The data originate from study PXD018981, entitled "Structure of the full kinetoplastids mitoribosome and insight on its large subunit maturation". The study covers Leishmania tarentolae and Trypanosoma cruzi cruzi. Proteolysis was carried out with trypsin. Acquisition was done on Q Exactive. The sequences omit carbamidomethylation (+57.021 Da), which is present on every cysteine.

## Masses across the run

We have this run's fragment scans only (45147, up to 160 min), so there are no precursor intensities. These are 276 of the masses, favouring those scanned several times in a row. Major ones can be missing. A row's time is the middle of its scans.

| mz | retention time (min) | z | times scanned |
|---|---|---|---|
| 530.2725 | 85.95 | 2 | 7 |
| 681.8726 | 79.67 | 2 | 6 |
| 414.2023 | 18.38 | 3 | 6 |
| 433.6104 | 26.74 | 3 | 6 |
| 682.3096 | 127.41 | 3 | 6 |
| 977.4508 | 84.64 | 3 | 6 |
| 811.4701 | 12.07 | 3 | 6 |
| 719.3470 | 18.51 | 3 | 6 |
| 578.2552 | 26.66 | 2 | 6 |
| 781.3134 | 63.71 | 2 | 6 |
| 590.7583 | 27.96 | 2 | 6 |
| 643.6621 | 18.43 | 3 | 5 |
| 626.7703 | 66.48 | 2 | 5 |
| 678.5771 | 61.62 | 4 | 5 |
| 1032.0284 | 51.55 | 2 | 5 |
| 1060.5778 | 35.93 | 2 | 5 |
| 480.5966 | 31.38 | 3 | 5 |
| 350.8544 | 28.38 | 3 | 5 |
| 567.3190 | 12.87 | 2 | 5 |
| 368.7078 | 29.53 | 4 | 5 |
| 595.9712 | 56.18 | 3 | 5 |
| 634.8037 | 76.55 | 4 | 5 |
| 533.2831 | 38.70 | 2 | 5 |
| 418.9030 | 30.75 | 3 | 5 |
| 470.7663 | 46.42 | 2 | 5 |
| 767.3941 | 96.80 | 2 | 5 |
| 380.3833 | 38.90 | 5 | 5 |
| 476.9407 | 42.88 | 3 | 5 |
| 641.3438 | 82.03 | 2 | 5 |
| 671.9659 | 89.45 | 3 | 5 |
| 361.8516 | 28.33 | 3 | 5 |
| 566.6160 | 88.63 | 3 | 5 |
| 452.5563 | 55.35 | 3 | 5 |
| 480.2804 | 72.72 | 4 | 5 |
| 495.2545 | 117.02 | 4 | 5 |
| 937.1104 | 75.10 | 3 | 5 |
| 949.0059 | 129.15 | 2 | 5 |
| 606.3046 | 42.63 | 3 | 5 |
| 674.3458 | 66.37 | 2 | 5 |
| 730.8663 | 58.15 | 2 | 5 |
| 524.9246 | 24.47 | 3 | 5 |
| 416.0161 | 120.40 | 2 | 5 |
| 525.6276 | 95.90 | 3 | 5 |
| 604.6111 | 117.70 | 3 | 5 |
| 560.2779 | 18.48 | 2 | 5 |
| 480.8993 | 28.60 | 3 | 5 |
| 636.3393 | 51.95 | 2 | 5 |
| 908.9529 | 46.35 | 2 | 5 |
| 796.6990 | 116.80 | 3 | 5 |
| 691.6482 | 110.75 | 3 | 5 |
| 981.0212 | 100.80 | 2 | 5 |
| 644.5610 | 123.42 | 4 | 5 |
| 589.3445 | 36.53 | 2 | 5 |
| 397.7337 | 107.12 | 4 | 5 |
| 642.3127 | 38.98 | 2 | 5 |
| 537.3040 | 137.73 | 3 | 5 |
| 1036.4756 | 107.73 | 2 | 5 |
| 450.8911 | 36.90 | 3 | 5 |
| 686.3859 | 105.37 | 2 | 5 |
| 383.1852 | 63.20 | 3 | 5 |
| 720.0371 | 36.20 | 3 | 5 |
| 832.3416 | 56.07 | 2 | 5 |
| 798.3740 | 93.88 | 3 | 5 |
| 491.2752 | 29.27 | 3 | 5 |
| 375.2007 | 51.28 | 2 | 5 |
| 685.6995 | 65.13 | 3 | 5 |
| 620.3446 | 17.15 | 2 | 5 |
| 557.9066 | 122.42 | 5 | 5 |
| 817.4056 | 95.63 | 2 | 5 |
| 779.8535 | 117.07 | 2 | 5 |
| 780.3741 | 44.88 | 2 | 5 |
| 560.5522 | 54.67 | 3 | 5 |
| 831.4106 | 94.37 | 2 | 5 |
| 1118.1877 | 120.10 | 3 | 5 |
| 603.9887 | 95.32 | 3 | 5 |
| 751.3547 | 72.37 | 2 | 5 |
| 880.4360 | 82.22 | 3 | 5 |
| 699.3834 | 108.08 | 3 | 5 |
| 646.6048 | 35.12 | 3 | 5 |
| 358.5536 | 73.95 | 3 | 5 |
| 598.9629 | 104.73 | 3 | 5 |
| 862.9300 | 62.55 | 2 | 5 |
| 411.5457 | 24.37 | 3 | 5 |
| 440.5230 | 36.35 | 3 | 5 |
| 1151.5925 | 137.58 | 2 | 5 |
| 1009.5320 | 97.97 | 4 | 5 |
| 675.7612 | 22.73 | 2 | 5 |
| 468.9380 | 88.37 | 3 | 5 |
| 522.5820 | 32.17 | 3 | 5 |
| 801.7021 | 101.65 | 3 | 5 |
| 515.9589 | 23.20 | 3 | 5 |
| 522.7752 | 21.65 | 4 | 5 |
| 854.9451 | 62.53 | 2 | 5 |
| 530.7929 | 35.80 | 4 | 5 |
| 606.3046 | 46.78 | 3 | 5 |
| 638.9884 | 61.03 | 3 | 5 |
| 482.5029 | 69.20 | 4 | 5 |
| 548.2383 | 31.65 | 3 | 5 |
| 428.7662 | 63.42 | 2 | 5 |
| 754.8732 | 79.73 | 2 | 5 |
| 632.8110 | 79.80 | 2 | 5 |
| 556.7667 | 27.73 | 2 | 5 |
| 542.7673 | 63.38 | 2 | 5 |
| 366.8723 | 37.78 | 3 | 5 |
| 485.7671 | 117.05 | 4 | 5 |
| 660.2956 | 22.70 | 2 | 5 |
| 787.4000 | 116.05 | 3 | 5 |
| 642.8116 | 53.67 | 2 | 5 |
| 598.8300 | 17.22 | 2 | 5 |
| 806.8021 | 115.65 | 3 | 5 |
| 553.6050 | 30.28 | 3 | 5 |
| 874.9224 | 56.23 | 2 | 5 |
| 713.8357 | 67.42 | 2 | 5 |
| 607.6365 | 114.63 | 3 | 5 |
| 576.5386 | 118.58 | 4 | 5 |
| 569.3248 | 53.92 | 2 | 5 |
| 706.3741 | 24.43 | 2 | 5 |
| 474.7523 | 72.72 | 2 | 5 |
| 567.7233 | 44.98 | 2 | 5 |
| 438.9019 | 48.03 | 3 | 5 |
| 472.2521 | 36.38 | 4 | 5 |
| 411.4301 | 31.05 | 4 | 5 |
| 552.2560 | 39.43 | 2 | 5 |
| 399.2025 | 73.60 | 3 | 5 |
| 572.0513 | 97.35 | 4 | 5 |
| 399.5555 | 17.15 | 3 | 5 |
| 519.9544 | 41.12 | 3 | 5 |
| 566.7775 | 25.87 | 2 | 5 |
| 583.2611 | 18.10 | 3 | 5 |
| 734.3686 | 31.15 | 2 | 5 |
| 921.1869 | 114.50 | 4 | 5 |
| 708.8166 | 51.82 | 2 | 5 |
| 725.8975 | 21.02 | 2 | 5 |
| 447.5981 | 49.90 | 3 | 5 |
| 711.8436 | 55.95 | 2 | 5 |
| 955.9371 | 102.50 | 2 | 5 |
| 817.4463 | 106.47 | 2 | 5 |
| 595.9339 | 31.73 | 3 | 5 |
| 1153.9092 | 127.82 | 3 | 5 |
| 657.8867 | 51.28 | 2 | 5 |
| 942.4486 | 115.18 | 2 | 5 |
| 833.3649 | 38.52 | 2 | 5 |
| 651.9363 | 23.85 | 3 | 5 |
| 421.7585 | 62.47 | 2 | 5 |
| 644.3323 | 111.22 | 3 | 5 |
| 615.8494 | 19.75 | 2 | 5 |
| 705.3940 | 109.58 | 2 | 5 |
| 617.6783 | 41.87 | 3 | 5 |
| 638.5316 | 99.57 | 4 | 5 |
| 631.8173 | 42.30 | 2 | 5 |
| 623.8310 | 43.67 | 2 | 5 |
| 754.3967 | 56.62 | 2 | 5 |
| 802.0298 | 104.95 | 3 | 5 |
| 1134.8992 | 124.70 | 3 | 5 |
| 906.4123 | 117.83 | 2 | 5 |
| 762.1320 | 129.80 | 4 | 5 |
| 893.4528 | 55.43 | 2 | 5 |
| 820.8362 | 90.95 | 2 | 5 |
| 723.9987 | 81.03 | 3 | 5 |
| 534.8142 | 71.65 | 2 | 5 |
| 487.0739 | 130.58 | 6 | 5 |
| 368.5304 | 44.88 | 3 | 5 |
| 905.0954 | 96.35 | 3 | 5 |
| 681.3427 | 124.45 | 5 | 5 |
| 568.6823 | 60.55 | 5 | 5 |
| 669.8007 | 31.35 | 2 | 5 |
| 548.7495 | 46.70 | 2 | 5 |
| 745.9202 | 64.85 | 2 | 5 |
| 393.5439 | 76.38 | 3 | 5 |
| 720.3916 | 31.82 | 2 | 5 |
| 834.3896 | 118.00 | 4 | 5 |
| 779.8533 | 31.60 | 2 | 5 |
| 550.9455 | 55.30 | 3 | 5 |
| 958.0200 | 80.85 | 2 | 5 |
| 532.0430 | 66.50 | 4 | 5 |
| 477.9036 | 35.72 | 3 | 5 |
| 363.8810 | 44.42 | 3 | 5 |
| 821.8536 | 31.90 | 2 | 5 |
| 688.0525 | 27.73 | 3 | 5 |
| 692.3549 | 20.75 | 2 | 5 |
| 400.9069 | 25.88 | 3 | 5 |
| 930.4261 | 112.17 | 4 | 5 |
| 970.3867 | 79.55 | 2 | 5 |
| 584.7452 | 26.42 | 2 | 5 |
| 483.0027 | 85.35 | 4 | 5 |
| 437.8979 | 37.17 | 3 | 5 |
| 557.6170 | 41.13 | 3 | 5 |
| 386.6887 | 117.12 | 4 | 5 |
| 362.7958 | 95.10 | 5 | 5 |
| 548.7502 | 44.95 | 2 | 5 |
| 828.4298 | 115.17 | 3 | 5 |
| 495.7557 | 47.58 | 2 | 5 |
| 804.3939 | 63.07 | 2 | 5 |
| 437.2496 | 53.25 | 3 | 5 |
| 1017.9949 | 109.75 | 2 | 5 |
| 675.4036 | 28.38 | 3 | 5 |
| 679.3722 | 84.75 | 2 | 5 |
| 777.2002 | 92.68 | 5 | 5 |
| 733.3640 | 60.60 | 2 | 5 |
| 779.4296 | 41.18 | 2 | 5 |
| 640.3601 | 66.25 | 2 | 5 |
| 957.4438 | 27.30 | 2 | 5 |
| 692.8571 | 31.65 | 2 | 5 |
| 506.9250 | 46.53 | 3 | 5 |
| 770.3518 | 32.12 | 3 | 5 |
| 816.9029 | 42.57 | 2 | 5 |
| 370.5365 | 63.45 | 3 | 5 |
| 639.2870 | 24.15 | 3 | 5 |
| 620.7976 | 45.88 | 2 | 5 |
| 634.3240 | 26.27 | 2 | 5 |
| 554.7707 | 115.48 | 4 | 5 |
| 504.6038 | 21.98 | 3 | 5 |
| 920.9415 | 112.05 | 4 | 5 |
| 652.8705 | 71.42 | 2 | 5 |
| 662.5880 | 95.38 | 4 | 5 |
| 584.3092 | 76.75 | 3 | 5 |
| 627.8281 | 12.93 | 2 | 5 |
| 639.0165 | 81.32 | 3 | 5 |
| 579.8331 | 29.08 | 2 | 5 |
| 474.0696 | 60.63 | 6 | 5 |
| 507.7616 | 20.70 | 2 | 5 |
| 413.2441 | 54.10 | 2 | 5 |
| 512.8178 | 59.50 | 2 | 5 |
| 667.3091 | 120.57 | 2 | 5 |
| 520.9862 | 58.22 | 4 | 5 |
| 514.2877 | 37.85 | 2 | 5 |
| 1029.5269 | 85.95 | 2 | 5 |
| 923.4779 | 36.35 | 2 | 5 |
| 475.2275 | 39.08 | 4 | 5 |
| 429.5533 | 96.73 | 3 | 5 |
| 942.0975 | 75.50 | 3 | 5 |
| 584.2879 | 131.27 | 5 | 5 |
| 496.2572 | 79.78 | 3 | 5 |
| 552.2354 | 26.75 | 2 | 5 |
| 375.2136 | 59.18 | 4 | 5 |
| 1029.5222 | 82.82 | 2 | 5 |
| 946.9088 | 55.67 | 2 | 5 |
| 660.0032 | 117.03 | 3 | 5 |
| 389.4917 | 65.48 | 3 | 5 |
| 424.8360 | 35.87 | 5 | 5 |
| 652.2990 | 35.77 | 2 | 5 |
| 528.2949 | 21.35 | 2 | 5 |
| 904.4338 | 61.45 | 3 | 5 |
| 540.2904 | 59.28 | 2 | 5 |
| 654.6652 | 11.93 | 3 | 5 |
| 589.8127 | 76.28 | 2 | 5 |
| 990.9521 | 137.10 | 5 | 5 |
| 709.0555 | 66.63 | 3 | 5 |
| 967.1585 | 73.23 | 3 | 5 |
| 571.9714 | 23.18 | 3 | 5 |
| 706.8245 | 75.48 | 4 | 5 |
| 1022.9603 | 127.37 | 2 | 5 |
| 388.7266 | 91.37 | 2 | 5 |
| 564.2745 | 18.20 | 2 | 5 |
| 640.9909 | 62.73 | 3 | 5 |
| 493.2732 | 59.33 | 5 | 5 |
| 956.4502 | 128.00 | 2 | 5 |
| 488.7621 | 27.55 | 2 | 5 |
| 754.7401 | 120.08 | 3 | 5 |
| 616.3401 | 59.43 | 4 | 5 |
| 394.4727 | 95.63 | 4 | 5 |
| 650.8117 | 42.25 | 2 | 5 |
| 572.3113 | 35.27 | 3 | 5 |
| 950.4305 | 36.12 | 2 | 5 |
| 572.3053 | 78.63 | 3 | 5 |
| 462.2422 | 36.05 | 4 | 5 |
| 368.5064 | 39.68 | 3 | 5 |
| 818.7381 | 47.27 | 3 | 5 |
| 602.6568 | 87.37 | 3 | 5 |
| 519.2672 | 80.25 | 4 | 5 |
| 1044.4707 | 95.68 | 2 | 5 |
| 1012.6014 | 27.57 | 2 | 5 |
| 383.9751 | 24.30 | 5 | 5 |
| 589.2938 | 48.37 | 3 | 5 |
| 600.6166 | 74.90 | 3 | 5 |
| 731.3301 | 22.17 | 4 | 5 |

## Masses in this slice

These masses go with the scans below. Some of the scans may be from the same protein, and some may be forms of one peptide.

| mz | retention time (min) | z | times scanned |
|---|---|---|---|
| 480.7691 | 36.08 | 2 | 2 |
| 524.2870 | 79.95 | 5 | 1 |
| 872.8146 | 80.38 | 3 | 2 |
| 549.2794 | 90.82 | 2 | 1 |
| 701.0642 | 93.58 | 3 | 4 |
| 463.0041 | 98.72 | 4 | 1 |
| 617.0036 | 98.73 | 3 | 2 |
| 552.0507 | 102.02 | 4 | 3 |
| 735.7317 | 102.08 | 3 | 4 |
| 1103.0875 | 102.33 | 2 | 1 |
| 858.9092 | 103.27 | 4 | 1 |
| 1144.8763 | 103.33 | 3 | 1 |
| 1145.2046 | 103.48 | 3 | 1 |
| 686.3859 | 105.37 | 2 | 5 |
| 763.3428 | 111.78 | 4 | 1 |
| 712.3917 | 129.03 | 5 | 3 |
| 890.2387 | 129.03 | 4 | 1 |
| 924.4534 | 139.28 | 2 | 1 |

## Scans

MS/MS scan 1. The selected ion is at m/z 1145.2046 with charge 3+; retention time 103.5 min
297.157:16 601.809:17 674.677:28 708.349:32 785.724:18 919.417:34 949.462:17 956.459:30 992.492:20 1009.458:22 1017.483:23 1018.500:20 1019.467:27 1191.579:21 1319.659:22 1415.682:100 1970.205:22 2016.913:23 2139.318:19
Peptide matches:
- AIAKHN[+0.9840]SDALDCYVWSNAPQATVSNNVDNTR via the M+1 peak | 35%
- AIAKHNSDALDCYVWSNAPQATVSNNVDNTR via the M+2 peak | 10%
- AIAKHNSDALDCYVWSN[+0.9840]APQATVSNNVDNTR via the M+1 peak | 10%
The 1 Da shift has two readings: isotope or deamidation.
Peak identities (first sequence):
y8: 919.417
y9: 1018.500
y13: 1415.682
y13++: 708.349
b18++: 1009.458
internal APQ: 297.157

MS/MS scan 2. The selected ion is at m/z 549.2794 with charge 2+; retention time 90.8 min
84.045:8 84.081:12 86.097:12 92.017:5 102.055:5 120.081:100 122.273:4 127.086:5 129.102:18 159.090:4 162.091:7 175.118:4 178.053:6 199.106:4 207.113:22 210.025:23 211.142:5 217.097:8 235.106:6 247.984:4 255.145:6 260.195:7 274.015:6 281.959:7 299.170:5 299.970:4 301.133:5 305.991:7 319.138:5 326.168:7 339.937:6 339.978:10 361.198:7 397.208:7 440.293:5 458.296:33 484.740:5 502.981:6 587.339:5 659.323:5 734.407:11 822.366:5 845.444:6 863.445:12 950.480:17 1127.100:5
Peptide matches:
- FSEFEPTLK | 99%
Peak identities:
y2: 260.195
y4: 458.296
y5: 587.339
y6: 734.407
y7: 863.445
y8: 950.480
b2: 235.106
y1-H2O: 129.102
y7-H2O: 845.444
b2-H2O: 217.097
a2: 207.113
internal PT: 199.106
immonium E-H2O: 84.045
immonium K-NH3: 84.081
immonium L/I: 86.097
immonium E: 102.055
immonium F: 120.081

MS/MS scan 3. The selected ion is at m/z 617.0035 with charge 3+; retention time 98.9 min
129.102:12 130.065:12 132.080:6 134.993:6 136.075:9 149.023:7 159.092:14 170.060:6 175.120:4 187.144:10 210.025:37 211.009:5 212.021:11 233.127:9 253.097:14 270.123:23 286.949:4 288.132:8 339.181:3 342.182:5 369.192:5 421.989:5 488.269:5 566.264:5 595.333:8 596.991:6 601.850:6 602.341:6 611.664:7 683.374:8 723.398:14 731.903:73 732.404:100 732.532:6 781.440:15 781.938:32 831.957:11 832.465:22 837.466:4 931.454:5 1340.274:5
Peptide matches:
- WTVPYTALKDRETLR | 90%
Peak identities:
y1: 175.120
y10++: 601.850
y11++: 683.374
y12++: 731.903
y12+++: 488.269
y13++: 781.440
y14++: 831.957
b2: 288.132
y12-NH3++: 723.398
b2-H2O: 270.123
b3-H2O: 369.192
immonium Y: 136.075
immonium W: 159.092
y12++ M+1: 732.404
y14++ M+1: 832.465

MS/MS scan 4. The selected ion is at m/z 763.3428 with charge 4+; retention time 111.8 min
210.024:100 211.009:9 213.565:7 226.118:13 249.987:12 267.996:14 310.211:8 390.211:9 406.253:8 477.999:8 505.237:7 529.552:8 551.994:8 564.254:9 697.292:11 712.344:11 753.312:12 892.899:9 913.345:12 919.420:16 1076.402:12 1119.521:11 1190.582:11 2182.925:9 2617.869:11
Peptide matches:
- HNSDALDCYVWSNAPQATVSNNVDNTR via the M+2 peak | 65%
- HNSDALDCYVWSN[+0.9840]APQATVSNNVDNTR via the M+1 peak | 20%
The 1 Da shift has two readings: isotope or deamidation.
Peak identities (first sequence):
y3: 390.211
y4: 505.237
y8: 919.420
y10: 1119.521
y11: 1190.582
b7: 753.312
b8: 913.345
b9: 1076.402

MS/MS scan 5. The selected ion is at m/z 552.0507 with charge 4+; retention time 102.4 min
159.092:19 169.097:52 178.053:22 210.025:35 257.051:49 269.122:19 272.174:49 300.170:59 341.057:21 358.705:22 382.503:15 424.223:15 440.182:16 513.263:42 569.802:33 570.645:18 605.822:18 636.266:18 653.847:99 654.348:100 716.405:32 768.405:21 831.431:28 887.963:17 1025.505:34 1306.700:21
Peptide matches:
- IWLGGTASIPALGHDARPSTGK | 90%
Peak identities:
y7: 716.405
y7++: 358.705
y8: 831.431
y10: 1025.505
y10++: 513.263
y11++: 569.802
y13++: 653.847
b2: 300.170
y19-H2O++: 887.963
b8-H2O: 768.405
a2: 272.174
internal PA: 169.097
immonium W: 159.092
y13++ M+1: 654.348

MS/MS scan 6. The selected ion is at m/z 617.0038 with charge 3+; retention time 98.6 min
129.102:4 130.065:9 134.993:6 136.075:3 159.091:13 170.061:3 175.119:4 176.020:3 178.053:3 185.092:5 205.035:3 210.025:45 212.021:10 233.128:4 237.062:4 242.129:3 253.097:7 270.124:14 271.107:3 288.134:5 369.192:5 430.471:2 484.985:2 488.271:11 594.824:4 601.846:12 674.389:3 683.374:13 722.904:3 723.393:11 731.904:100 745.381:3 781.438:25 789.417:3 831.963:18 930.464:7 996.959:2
Same precursor as scan 3 and at about the same time. Shared peaks include scan 3's b2, y1, y10++, y11++, y12++, y12+++, y13++ and y14++.
Peptide matches:
- WTVPYTALKDRETLR | 99%
Peak identities:
y1: 175.119
y5: 674.389
y6: 789.417
y10++: 601.846
y11++: 683.374
y12++: 731.904
y12+++: 488.271
y13++: 781.438
y14++: 831.963
b2: 288.134
y12-H2O++: 722.904
y12-NH3++: 723.393
b2-H2O: 270.124
b3-H2O: 369.192
immonium Y: 136.075
immonium W: 159.091

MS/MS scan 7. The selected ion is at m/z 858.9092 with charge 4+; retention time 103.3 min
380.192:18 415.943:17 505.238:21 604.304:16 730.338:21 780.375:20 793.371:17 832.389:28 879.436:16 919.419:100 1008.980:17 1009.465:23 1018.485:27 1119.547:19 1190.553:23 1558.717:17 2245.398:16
Peptide matches:
- AIAKHNSDALDCYVWSNAPQATVSNNVDNTR via the M+1 peak | 85%
Peak identities:
y4: 505.238
y5: 604.304
y7: 832.389
y8: 919.419
y9: 1018.485
y10: 1119.547
y11: 1190.553
b13++: 730.338
b14: 1558.717
b18++: 1008.980

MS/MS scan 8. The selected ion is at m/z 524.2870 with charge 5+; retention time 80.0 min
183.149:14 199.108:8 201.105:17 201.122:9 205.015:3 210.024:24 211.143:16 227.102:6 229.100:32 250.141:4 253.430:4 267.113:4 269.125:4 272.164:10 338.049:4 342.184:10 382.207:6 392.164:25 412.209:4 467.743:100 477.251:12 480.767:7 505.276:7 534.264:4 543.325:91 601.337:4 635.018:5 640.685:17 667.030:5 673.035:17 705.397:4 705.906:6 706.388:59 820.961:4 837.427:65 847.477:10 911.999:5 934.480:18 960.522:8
Peptide matches:
- SIAAGSLPPEANVAAVRPVPGKHYSK via the M+1 peak | 85%
Peak identities:
y3++: 199.108
y4: 534.264
y13++: 705.397
y16++: 847.477
y17++: 911.999
y18++: 960.522
y18+++: 640.685
y19+++: 673.035
b2: 201.122
b3: 272.164
b5-H2O: 382.207
y13++ M+1: 705.906

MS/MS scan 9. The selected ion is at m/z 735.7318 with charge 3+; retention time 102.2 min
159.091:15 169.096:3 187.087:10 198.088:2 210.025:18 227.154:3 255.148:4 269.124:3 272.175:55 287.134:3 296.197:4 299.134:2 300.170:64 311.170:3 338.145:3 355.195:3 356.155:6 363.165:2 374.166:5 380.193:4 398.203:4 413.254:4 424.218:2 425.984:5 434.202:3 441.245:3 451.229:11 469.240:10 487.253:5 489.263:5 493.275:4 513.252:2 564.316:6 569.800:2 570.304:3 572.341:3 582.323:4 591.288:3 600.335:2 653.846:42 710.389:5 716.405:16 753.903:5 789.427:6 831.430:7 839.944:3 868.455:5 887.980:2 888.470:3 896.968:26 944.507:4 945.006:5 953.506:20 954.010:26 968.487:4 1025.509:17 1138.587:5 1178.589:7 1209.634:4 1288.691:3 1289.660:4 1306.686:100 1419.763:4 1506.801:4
Same neutral mass as scan 5, in a different charge state and at about the same time. Recurring here: scan 5's b2, y7, y8, y10, y11++ and y13++.
Peptide matches:
- IWLGGTASIPALGHDARPSTGK | 99%
Peak identities:
y5: 489.263
y7: 716.405
y8: 831.430
y9: 968.487
y10: 1025.509
y11: 1138.587
y11++: 569.800
y12: 1209.634
y13: 1306.686
y13++: 653.846
y14: 1419.763
y14++: 710.389
y15: 1506.801
y15++: 753.903
y16++: 789.427
y17++: 839.944
y18++: 868.455
y19++: 896.968
y20++: 953.506
b2: 300.170
b3: 413.254
y13-NH3: 1289.660
y20-H2O++: 944.507
a2: 272.175
internal PA: 169.096
internal GGTA: 287.134
internal PALGHD: 591.288
immonium W: 159.091
y11++ M+1: 570.304
y20-H2O++ M+1: 945.006
y20++ M+1: 954.010

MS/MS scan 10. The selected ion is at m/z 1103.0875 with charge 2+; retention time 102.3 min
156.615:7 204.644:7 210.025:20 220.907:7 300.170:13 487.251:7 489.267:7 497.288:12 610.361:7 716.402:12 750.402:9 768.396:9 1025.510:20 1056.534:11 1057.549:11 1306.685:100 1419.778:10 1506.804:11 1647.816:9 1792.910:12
Same neutral mass as scan 9, in a different charge state and at about the same time. Shared peaks include that scan's b2, y5, y7, y10, y13, y14 and y15.
Peptide matches:
- IWLGGTASIPALGHDARPSTGK | 90%
Peak identities:
y5: 489.267
y7: 716.402
y10: 1025.510
y13: 1306.685
y14: 1419.778
y15: 1506.804
y19: 1792.910
b2: 300.170
b8-H2O: 768.396

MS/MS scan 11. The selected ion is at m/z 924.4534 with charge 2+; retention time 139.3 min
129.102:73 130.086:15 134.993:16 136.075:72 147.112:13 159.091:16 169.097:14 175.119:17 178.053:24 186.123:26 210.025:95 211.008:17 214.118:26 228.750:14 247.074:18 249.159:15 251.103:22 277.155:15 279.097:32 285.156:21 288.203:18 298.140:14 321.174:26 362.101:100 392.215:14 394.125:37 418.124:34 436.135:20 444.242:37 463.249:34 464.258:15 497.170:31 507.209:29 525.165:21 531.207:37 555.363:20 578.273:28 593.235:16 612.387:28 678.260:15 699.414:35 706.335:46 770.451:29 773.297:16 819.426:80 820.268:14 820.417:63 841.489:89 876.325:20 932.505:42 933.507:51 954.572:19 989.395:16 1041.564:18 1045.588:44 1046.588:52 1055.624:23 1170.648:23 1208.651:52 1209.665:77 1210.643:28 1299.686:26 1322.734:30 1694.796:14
Peptide matches:
- MDDYLYLIIQDAASSK via the M+2 peak | 99%
Peak identities:
y1: 147.112
y3: 321.174
y4: 392.215
y5: 463.249
y6: 578.273
y7: 706.335
y8: 819.426
y9: 932.505
y10: 1045.588
y11: 1208.651
b2: 247.074
b3: 362.101
b4: 525.165
y1-H2O: 129.102
y1-NH3: 130.086
a4: 497.170
internal DDY: 394.125
internal DDYL: 507.209
immonium Y: 136.075
y9 M+1: 933.507
y10 M+1: 1046.588

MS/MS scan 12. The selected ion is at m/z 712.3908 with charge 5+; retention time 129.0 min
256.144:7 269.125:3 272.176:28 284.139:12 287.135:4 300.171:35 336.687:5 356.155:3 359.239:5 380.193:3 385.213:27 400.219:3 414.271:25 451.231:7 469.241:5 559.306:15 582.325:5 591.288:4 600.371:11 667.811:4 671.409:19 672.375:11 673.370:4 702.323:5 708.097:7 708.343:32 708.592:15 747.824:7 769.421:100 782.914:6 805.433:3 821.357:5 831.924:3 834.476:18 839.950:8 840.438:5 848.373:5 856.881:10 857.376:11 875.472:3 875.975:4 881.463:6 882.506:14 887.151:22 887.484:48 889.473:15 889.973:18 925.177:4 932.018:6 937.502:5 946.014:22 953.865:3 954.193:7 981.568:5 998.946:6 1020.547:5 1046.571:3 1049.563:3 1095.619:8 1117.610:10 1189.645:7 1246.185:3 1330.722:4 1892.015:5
Against scan 5, this peptide measures about 1352.74 Da heavier. Recurring here: that scan's b2. Shifted by that mass, divided by the ion's charge: that scan's y10++ to 1189.645 (y22++ here), y11++ to 1246.185 (y23++ here).
Peptide matches:
- IWLGGTASIPALGHDARPSTGKYINVIPPTDIAR | 90%
Peak identities:
y3: 359.239
y6: 672.375
y6++: 336.687
y7: 769.421
y7++: 385.213
y8: 882.506
y9: 981.568
y10: 1095.619
y16+++: 582.325
y22++: 1189.645
y23++: 1246.185
y25+++: 887.151
y27+++: 953.865
b2: 300.171
a2: 272.176
internal GGTA: 287.135
internal PALGHD: 591.288
y25+++ M+1: 887.484
y27+++ M+1: 954.193

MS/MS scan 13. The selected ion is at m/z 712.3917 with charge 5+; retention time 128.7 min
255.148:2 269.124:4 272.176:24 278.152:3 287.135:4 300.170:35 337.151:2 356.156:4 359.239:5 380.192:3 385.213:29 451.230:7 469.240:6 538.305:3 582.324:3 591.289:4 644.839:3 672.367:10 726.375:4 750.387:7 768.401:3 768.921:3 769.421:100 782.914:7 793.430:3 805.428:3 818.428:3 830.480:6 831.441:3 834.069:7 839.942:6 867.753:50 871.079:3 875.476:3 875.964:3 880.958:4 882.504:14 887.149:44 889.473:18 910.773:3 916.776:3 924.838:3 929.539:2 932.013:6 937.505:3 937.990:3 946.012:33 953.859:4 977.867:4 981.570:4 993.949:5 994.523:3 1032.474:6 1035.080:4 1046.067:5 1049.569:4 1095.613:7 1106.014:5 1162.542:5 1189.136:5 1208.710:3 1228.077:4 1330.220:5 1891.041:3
Same precursor as scan 12 and at about the same time. The peaks in common include that scan's y7, y7++, y8, y9, y10, y16+++, y25+++ and y27+++.
Peptide matches:
- IWLGGTASIPALGHDARPSTGKYINVIPPTDIAR | 90%
Peak identities:
y3: 359.239
y6: 672.367
y7: 769.421
y7++: 385.213
y8: 882.504
y9: 981.570
y10: 1095.613
y11: 1208.710
y16+++: 582.324
y19++: 1035.080
y22+++: 793.430
y25++: 1330.220
y25+++: 887.149
y26+++: 924.838
y27+++: 953.859
b2: 300.170
b8-H2O: 768.401
b11-H2O: 1049.569
a2: 272.176
internal GGTA: 287.135
internal PALGHD: 591.289

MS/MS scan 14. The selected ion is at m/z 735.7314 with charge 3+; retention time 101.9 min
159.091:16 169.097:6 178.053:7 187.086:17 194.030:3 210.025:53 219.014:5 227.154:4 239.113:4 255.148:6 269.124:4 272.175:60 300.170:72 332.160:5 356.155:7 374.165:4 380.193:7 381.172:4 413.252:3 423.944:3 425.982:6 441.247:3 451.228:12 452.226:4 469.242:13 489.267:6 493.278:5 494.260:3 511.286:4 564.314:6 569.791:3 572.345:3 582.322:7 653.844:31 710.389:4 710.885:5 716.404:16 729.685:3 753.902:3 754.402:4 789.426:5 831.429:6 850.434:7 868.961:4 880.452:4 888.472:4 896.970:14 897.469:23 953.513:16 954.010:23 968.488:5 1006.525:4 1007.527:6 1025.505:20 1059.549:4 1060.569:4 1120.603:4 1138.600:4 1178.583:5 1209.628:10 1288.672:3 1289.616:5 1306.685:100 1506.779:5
Same precursor as scan 9 and at about the same time. Recurring here: that scan's y13, y13++, y14++, y15, y15++, y16++, y19++ and y20++.
Peptide matches:
- IWLGGTASIPALGHDARPSTGK | 99%
Peak identities:
y5: 489.267
y7: 716.404
y8: 831.429
y9: 968.488
y10: 1025.505
y11: 1138.600
y11++: 569.791
y12: 1209.628
y13: 1306.685
y13++: 653.844
y14++: 710.389
y15: 1506.779
y15++: 753.902
y16++: 789.426
y19++: 896.970
y20++: 953.513
b2: 300.170
b3: 413.252
y13-H2O: 1288.672
b17-NH3++: 850.434
a2: 272.175
internal PA: 169.097
immonium W: 159.091
y14++ M+1: 710.885
y15++ M+1: 754.402
y19++ M+1: 897.469
y20++ M+1: 954.010

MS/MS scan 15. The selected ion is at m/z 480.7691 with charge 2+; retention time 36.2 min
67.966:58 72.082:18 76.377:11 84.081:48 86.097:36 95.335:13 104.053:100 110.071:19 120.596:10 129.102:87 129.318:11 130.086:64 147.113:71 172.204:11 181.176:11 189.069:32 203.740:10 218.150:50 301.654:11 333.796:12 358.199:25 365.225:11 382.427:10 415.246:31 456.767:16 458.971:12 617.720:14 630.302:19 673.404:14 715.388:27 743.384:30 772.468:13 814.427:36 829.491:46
Peptide matches:
- MGVDRAIAK | 99%
Peak identities:
y1: 147.113
y2: 218.150
y6: 673.404
y7: 772.468
y8: 829.491
y8++: 415.246
b2: 189.069
b6: 630.302
b7: 743.384
b8: 814.427
y1-H2O: 129.102
y1-NH3: 130.086
a7: 715.388
immonium V: 72.082
immonium K-NH3: 84.081
immonium L/I: 86.097
immonium M: 104.053

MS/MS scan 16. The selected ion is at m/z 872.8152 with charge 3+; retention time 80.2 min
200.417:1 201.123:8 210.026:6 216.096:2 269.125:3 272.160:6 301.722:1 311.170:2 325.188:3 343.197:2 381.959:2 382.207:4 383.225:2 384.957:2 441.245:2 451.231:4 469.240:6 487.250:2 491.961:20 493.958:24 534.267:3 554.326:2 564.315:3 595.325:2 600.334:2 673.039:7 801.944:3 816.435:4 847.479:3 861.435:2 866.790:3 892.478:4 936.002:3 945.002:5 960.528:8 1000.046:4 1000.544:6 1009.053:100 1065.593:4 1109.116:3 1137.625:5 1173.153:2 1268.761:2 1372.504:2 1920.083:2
Peptide matches:
- SIAAGSLPPEANVAAVRPVPGKHYSK | 90%
Peak identities:
y4: 534.267
y7: 816.435
y16++: 847.479
y18++: 960.528
y19++: 1009.053
y20++: 1065.593
y21++: 1109.116
y22++: 1137.625
b2: 201.123
b3: 272.160
b4: 343.197
b6: 487.250
b7: 600.334
y19-H2O++: 1000.046
y19-NH3++: 1000.544
b4-H2O: 325.188
b5-H2O: 382.207
b6-H2O: 469.240
b19-NH3++: 892.478
internal AGS: 216.096

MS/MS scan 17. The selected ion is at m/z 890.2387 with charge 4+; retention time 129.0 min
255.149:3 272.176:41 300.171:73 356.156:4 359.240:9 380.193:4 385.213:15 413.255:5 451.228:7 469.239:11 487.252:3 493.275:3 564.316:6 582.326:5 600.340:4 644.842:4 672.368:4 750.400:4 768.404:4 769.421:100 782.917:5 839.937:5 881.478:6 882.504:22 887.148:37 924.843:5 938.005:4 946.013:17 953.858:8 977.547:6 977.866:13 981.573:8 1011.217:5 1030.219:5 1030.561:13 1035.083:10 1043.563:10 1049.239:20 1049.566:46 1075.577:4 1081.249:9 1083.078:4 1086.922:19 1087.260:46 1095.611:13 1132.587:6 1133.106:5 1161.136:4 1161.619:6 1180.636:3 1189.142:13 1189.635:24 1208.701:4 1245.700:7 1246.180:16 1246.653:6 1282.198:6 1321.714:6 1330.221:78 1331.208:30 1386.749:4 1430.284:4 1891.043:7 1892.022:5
The same neutral mass as scan 13, in a different charge state and at about the same time. The peaks in common include that scan's y10, y11, y16+++, y19++, y25++, y25+++, y26+++ and y27+++.
Peptide matches:
- IWLGGTASIPALGHDARPSTGKYINVIPPTDIAR | 99%
Peak identities:
y3: 359.240
y6: 672.368
y7: 769.421
y7++: 385.213
y8: 882.504
y9: 981.573
y10: 1095.611
y11: 1208.701
y16+++: 582.326
y19++: 1035.083
y21++: 1161.136
y22++: 1189.635
y23++: 1246.180
y25++: 1330.221
y25+++: 887.148
y26++: 1386.749
y26+++: 924.843
y27++: 1430.284
y27+++: 953.858
y29+++: 1011.217
y30+++: 1030.219
y31+++: 1049.239
y32+++: 1086.922
b2: 300.171
b3: 413.255
y22-H2O++: 1180.636
y25-NH3++: 1321.714
b8-H2O: 768.404
b11-H2O: 1049.566
a2: 272.176
y30+++ M+1: 1030.561
y32+++ M+1: 1087.260

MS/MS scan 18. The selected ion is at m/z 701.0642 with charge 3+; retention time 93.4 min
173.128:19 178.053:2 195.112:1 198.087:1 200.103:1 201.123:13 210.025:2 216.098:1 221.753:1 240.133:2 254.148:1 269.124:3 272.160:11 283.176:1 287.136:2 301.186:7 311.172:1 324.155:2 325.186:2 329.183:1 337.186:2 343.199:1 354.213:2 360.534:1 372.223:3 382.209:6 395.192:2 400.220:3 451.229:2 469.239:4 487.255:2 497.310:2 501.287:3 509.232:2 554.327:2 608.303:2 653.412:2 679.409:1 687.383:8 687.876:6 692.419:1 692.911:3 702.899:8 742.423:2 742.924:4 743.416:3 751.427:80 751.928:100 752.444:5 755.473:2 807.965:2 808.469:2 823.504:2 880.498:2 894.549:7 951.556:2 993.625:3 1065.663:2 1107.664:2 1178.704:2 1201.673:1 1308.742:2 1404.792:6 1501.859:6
Against scan 16, this peptide measures about 515.25 Da lighter. Shared peaks include scan 16's b2, b3, b4 and b6. Shifted by that mass, divided by the ion's charge: scan 16's y7 to 301.186 (y3 here), y18++ to 702.899 (y14++ here), y19++ to 751.427 (y15++ here), y20++ to 807.965 (y16++ here).
Peptide matches:
- SIAAGSLPPEANVAAVRPVPGK | 99%
Peak identities:
y3: 301.186
y5: 497.310
y6: 653.412
y8: 823.504
y9: 894.549
y10: 993.625
y11: 1107.664
y11++: 554.327
y12: 1178.704
y14: 1404.792
y14++: 702.899
y15: 1501.859
y15++: 751.427
y16++: 807.965
b2: 201.123
b3: 272.160
b4: 343.199
b5: 400.220
b6: 487.255
y3-H2O: 283.176
y15-H2O++: 742.423
y15-NH3++: 742.924
b3-H2O: 254.148
b4-H2O: 325.186
b5-H2O: 382.209
b6-H2O: 469.239
a2: 173.128
a5: 372.223
internal PP: 195.112
internal AGS-H2O: 198.087
internal AAG: 200.103
internal AGS: 216.098
internal AAGS: 287.136
internal PPE: 324.155
internal AGSL: 329.183
internal PPEA: 395.192
internal PPEAN: 509.232
internal PPEANV: 608.303
y15++ M+1: 751.928
y16++ M+1: 808.469

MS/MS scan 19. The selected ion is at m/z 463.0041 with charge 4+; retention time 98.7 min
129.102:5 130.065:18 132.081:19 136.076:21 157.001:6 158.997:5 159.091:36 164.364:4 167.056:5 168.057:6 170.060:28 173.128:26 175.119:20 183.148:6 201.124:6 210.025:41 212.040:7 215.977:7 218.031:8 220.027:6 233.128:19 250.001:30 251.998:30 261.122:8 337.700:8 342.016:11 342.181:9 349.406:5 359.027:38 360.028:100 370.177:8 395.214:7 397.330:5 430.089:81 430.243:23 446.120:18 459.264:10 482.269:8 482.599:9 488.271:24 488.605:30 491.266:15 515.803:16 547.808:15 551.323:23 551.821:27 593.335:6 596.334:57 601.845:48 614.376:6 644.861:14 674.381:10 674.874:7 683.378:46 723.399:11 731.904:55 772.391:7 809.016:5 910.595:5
The same neutral mass as scan 3, in a different charge state and at about the same time. The peaks in common include scan 3's y1, y10++, y11++, y12++ and y12+++.
Peptide matches:
- WTVPYTALKDRETLR | 99%
Peak identities:
y1: 175.119
y5++: 337.700
y6++: 395.214
y7++: 459.264
y8++: 515.803
y9++: 551.323
y10++: 601.845
y11++: 683.378
y12++: 731.904
y12+++: 488.271
y6-NH3: 772.391
y10-NH3++: 593.335
immonium Y: 136.076
immonium W: 159.091
y12+++ M+1: 488.605
y9++ M+1: 551.821

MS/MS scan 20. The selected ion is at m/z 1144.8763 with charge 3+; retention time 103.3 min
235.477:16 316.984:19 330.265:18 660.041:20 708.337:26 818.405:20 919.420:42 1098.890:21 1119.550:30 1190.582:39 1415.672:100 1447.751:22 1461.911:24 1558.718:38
Peptide matches:
- AIAKHNSDALDCYVWSNAPQATVSNNVDNTR via the M+1 peak | 60%
Peak identities:
y8: 919.420
y10: 1119.550
y11: 1190.582
y13: 1415.672
y13++: 708.337
b14: 1558.718

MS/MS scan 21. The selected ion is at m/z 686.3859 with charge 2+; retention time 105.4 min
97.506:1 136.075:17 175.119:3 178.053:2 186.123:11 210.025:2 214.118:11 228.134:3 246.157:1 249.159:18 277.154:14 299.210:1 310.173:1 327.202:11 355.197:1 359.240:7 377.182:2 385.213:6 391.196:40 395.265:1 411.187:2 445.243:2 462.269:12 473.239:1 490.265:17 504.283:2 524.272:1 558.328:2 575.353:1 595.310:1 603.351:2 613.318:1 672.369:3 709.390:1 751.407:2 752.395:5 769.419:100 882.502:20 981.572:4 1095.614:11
Against scan 12, this peptide measures about 2186.16 Da lighter. The peaks in common include scan 12's y3, y6, y7, y7++, y8, y9 and y10.
Peptide matches:
- YINVIPPTDIAR | 99%
Peak identities:
y1: 175.119
y2: 246.157
y3: 359.240
y6: 672.369
y7: 769.419
y7++: 385.213
y8: 882.502
y9: 981.572
y10: 1095.614
b2: 277.154
b3: 391.196
b4: 490.265
b5: 603.351
y7-H2O: 751.407
y7-NH3: 752.395
b4-NH3: 473.239
a2: 249.159
a4: 462.269
a5: 575.353
internal NV-CO: 186.123
internal NV: 214.118
internal IN: 228.134
internal INV: 327.202
internal PPTD: 411.187
internal PPTDI: 524.272
internal PPTDIA: 595.310
immonium Y: 136.075

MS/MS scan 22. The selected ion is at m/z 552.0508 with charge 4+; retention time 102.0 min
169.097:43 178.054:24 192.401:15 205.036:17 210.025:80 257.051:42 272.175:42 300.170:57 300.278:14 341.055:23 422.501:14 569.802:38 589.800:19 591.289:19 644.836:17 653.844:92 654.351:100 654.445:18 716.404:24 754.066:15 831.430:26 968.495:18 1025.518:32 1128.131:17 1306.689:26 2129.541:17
The same precursor as scan 5 and at about the same time. The peaks in common include that scan's b2, y7, y8, y10, y11++ and y13++.
Peptide matches:
- IWLGGTASIPALGHDARPSTGK | 90%
Peak identities:
y7: 716.404
y8: 831.430
y9: 968.495
y10: 1025.518
y11++: 569.802
y13: 1306.689
y13++: 653.844
b2: 300.170
y13-H2O++: 644.836
a2: 272.175
internal PA: 169.097
internal PALGHD: 591.289
y13++ M+1: 654.351

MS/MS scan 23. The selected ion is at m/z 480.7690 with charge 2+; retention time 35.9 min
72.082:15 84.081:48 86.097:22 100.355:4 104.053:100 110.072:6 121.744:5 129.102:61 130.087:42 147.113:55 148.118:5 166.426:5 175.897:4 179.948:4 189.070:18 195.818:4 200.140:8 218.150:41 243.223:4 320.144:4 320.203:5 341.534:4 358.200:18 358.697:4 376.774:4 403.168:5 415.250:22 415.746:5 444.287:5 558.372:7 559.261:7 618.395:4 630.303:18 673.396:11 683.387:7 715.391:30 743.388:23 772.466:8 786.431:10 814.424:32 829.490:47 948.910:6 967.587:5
Same precursor as scan 15 and at about the same time. Shared peaks include scan 15's b7, b8, y1, y2, y6, y7, y8 and y8++.
Peptide matches:
- MGVDRAIAK | 99%
Peak identities:
y1: 147.113
y2: 218.150
y5: 558.372
y6: 673.396
y7: 772.466
y8: 829.490
y8++: 415.250
b2: 189.070
b4: 403.168
b5: 559.261
b6: 630.303
b7: 743.388
b8: 814.424
y1-H2O: 129.102
y1-NH3: 130.087
y2-H2O: 200.140
a7: 715.391
a8: 786.431
immonium V: 72.082
immonium K-NH3: 84.081
immonium L/I: 86.097
immonium M: 104.053
y1 M+1: 148.118

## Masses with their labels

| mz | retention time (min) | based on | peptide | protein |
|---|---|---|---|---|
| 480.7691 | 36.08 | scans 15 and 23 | MGVDRAIAK | Large ribosomal subunit protein mL46 N-terminal domain-containing protein (A0A7J6XSA4) |
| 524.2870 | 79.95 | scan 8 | SIAAGSLPPEANVAAVRPVPGKHYSK via the M+1 peak | Uncharacterized protein (A0A2V2X3S7) |
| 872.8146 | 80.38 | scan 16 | SIAAGSLPPEANVAAVRPVPGKHYSK | Uncharacterized protein (A0A2V2X3S7) |
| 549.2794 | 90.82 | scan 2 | FSEFEPTLK | Large ribosomal subunit protein mL46 N-terminal domain-containing protein (A0A7J6XSA4) |
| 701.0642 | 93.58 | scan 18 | SIAAGSLPPEANVAAVRPVPGK | Uncharacterized protein (A0A2V2X3S7) |
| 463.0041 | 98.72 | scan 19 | WTVPYTALKDRETLR | Large ribosomal subunit protein mL46 N-terminal domain-containing protein (A0A7J6XSA4) |
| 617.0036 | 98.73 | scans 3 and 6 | WTVPYTALKDRETLR | Large ribosomal subunit protein mL46 N-terminal domain-containing protein (A0A7J6XSA4) |
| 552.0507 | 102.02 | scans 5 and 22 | IWLGGTASIPALGHDARPSTGK | Uncharacterized protein (A0A2V2X3S7) |
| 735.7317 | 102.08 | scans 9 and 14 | IWLGGTASIPALGHDARPSTGK | Uncharacterized protein (A0A2V2X3S7) |
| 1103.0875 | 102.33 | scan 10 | IWLGGTASIPALGHDARPSTGK | Uncharacterized protein (A0A2V2X3S7) |
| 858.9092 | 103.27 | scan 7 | AIAKHNSDALDCYVWSNAPQATVSNNVDNTR via the M+1 peak | Large ribosomal subunit protein mL46 N-terminal domain-containing protein (A0A7J6XSA4) |
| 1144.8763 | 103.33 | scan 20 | AIAKHNSDALDCYVWSNAPQATVSNNVDNTR via the M+1 peak (uncertain) | Large ribosomal subunit protein mL46 N-terminal domain-containing protein (A0A7J6XSA4), if the peptide is right |
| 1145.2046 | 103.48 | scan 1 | AIAKHN[+0.9840]SDALDCYVWSNAPQATVSNNVDNTR via the M+1 peak (only a guess) | Large ribosomal subunit protein mL46 N-terminal domain-containing protein (A0A7J6XSA4), if the peptide is right |
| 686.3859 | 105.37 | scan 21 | YINVIPPTDIAR | Uncharacterized protein (A0A2V2X3S7) |
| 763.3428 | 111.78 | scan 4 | HNSDALDCYVWSNAPQATVSNNVDNTR via the M+2 peak (uncertain) | Large ribosomal subunit protein mL46 N-terminal domain-containing protein (A0A7J6XSA4) |
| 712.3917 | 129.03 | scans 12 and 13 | IWLGGTASIPALGHDARPSTGKYINVIPPTDIAR | Uncharacterized protein (A0A2V2X3S7) |
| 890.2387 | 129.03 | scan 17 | IWLGGTASIPALGHDARPSTGKYINVIPPTDIAR | Uncharacterized protein (A0A2V2X3S7) |
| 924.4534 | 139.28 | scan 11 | MDDYLYLIIQDAASSK via the M+2 peak | Large ribosomal subunit protein mL46 N-terminal domain-containing protein (A0A7J6XSA4) |

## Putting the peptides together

- Scans 2, 3, 4, 6, 7, 11, 15, 19 and 23: 6 peptides of Large ribosomal subunit protein mL46 N-terminal domain-containing protein (ECC02_010026, A0A7J6XSA4, Trypanosoma cruzi). These scans cover residues 234-300 and 315-323 of its 360 residues. Scans 1 and 20 may belong here too.
- Scans 5, 8, 9, 10, 12, 13, 14, 16, 17, 18, 21 and 22: 5 peptides of Uncharacterized protein (C3747_31g204, A0A2V2X3S7, Trypanosoma cruzi). These scans cover residues 10-69 of its 223 residues.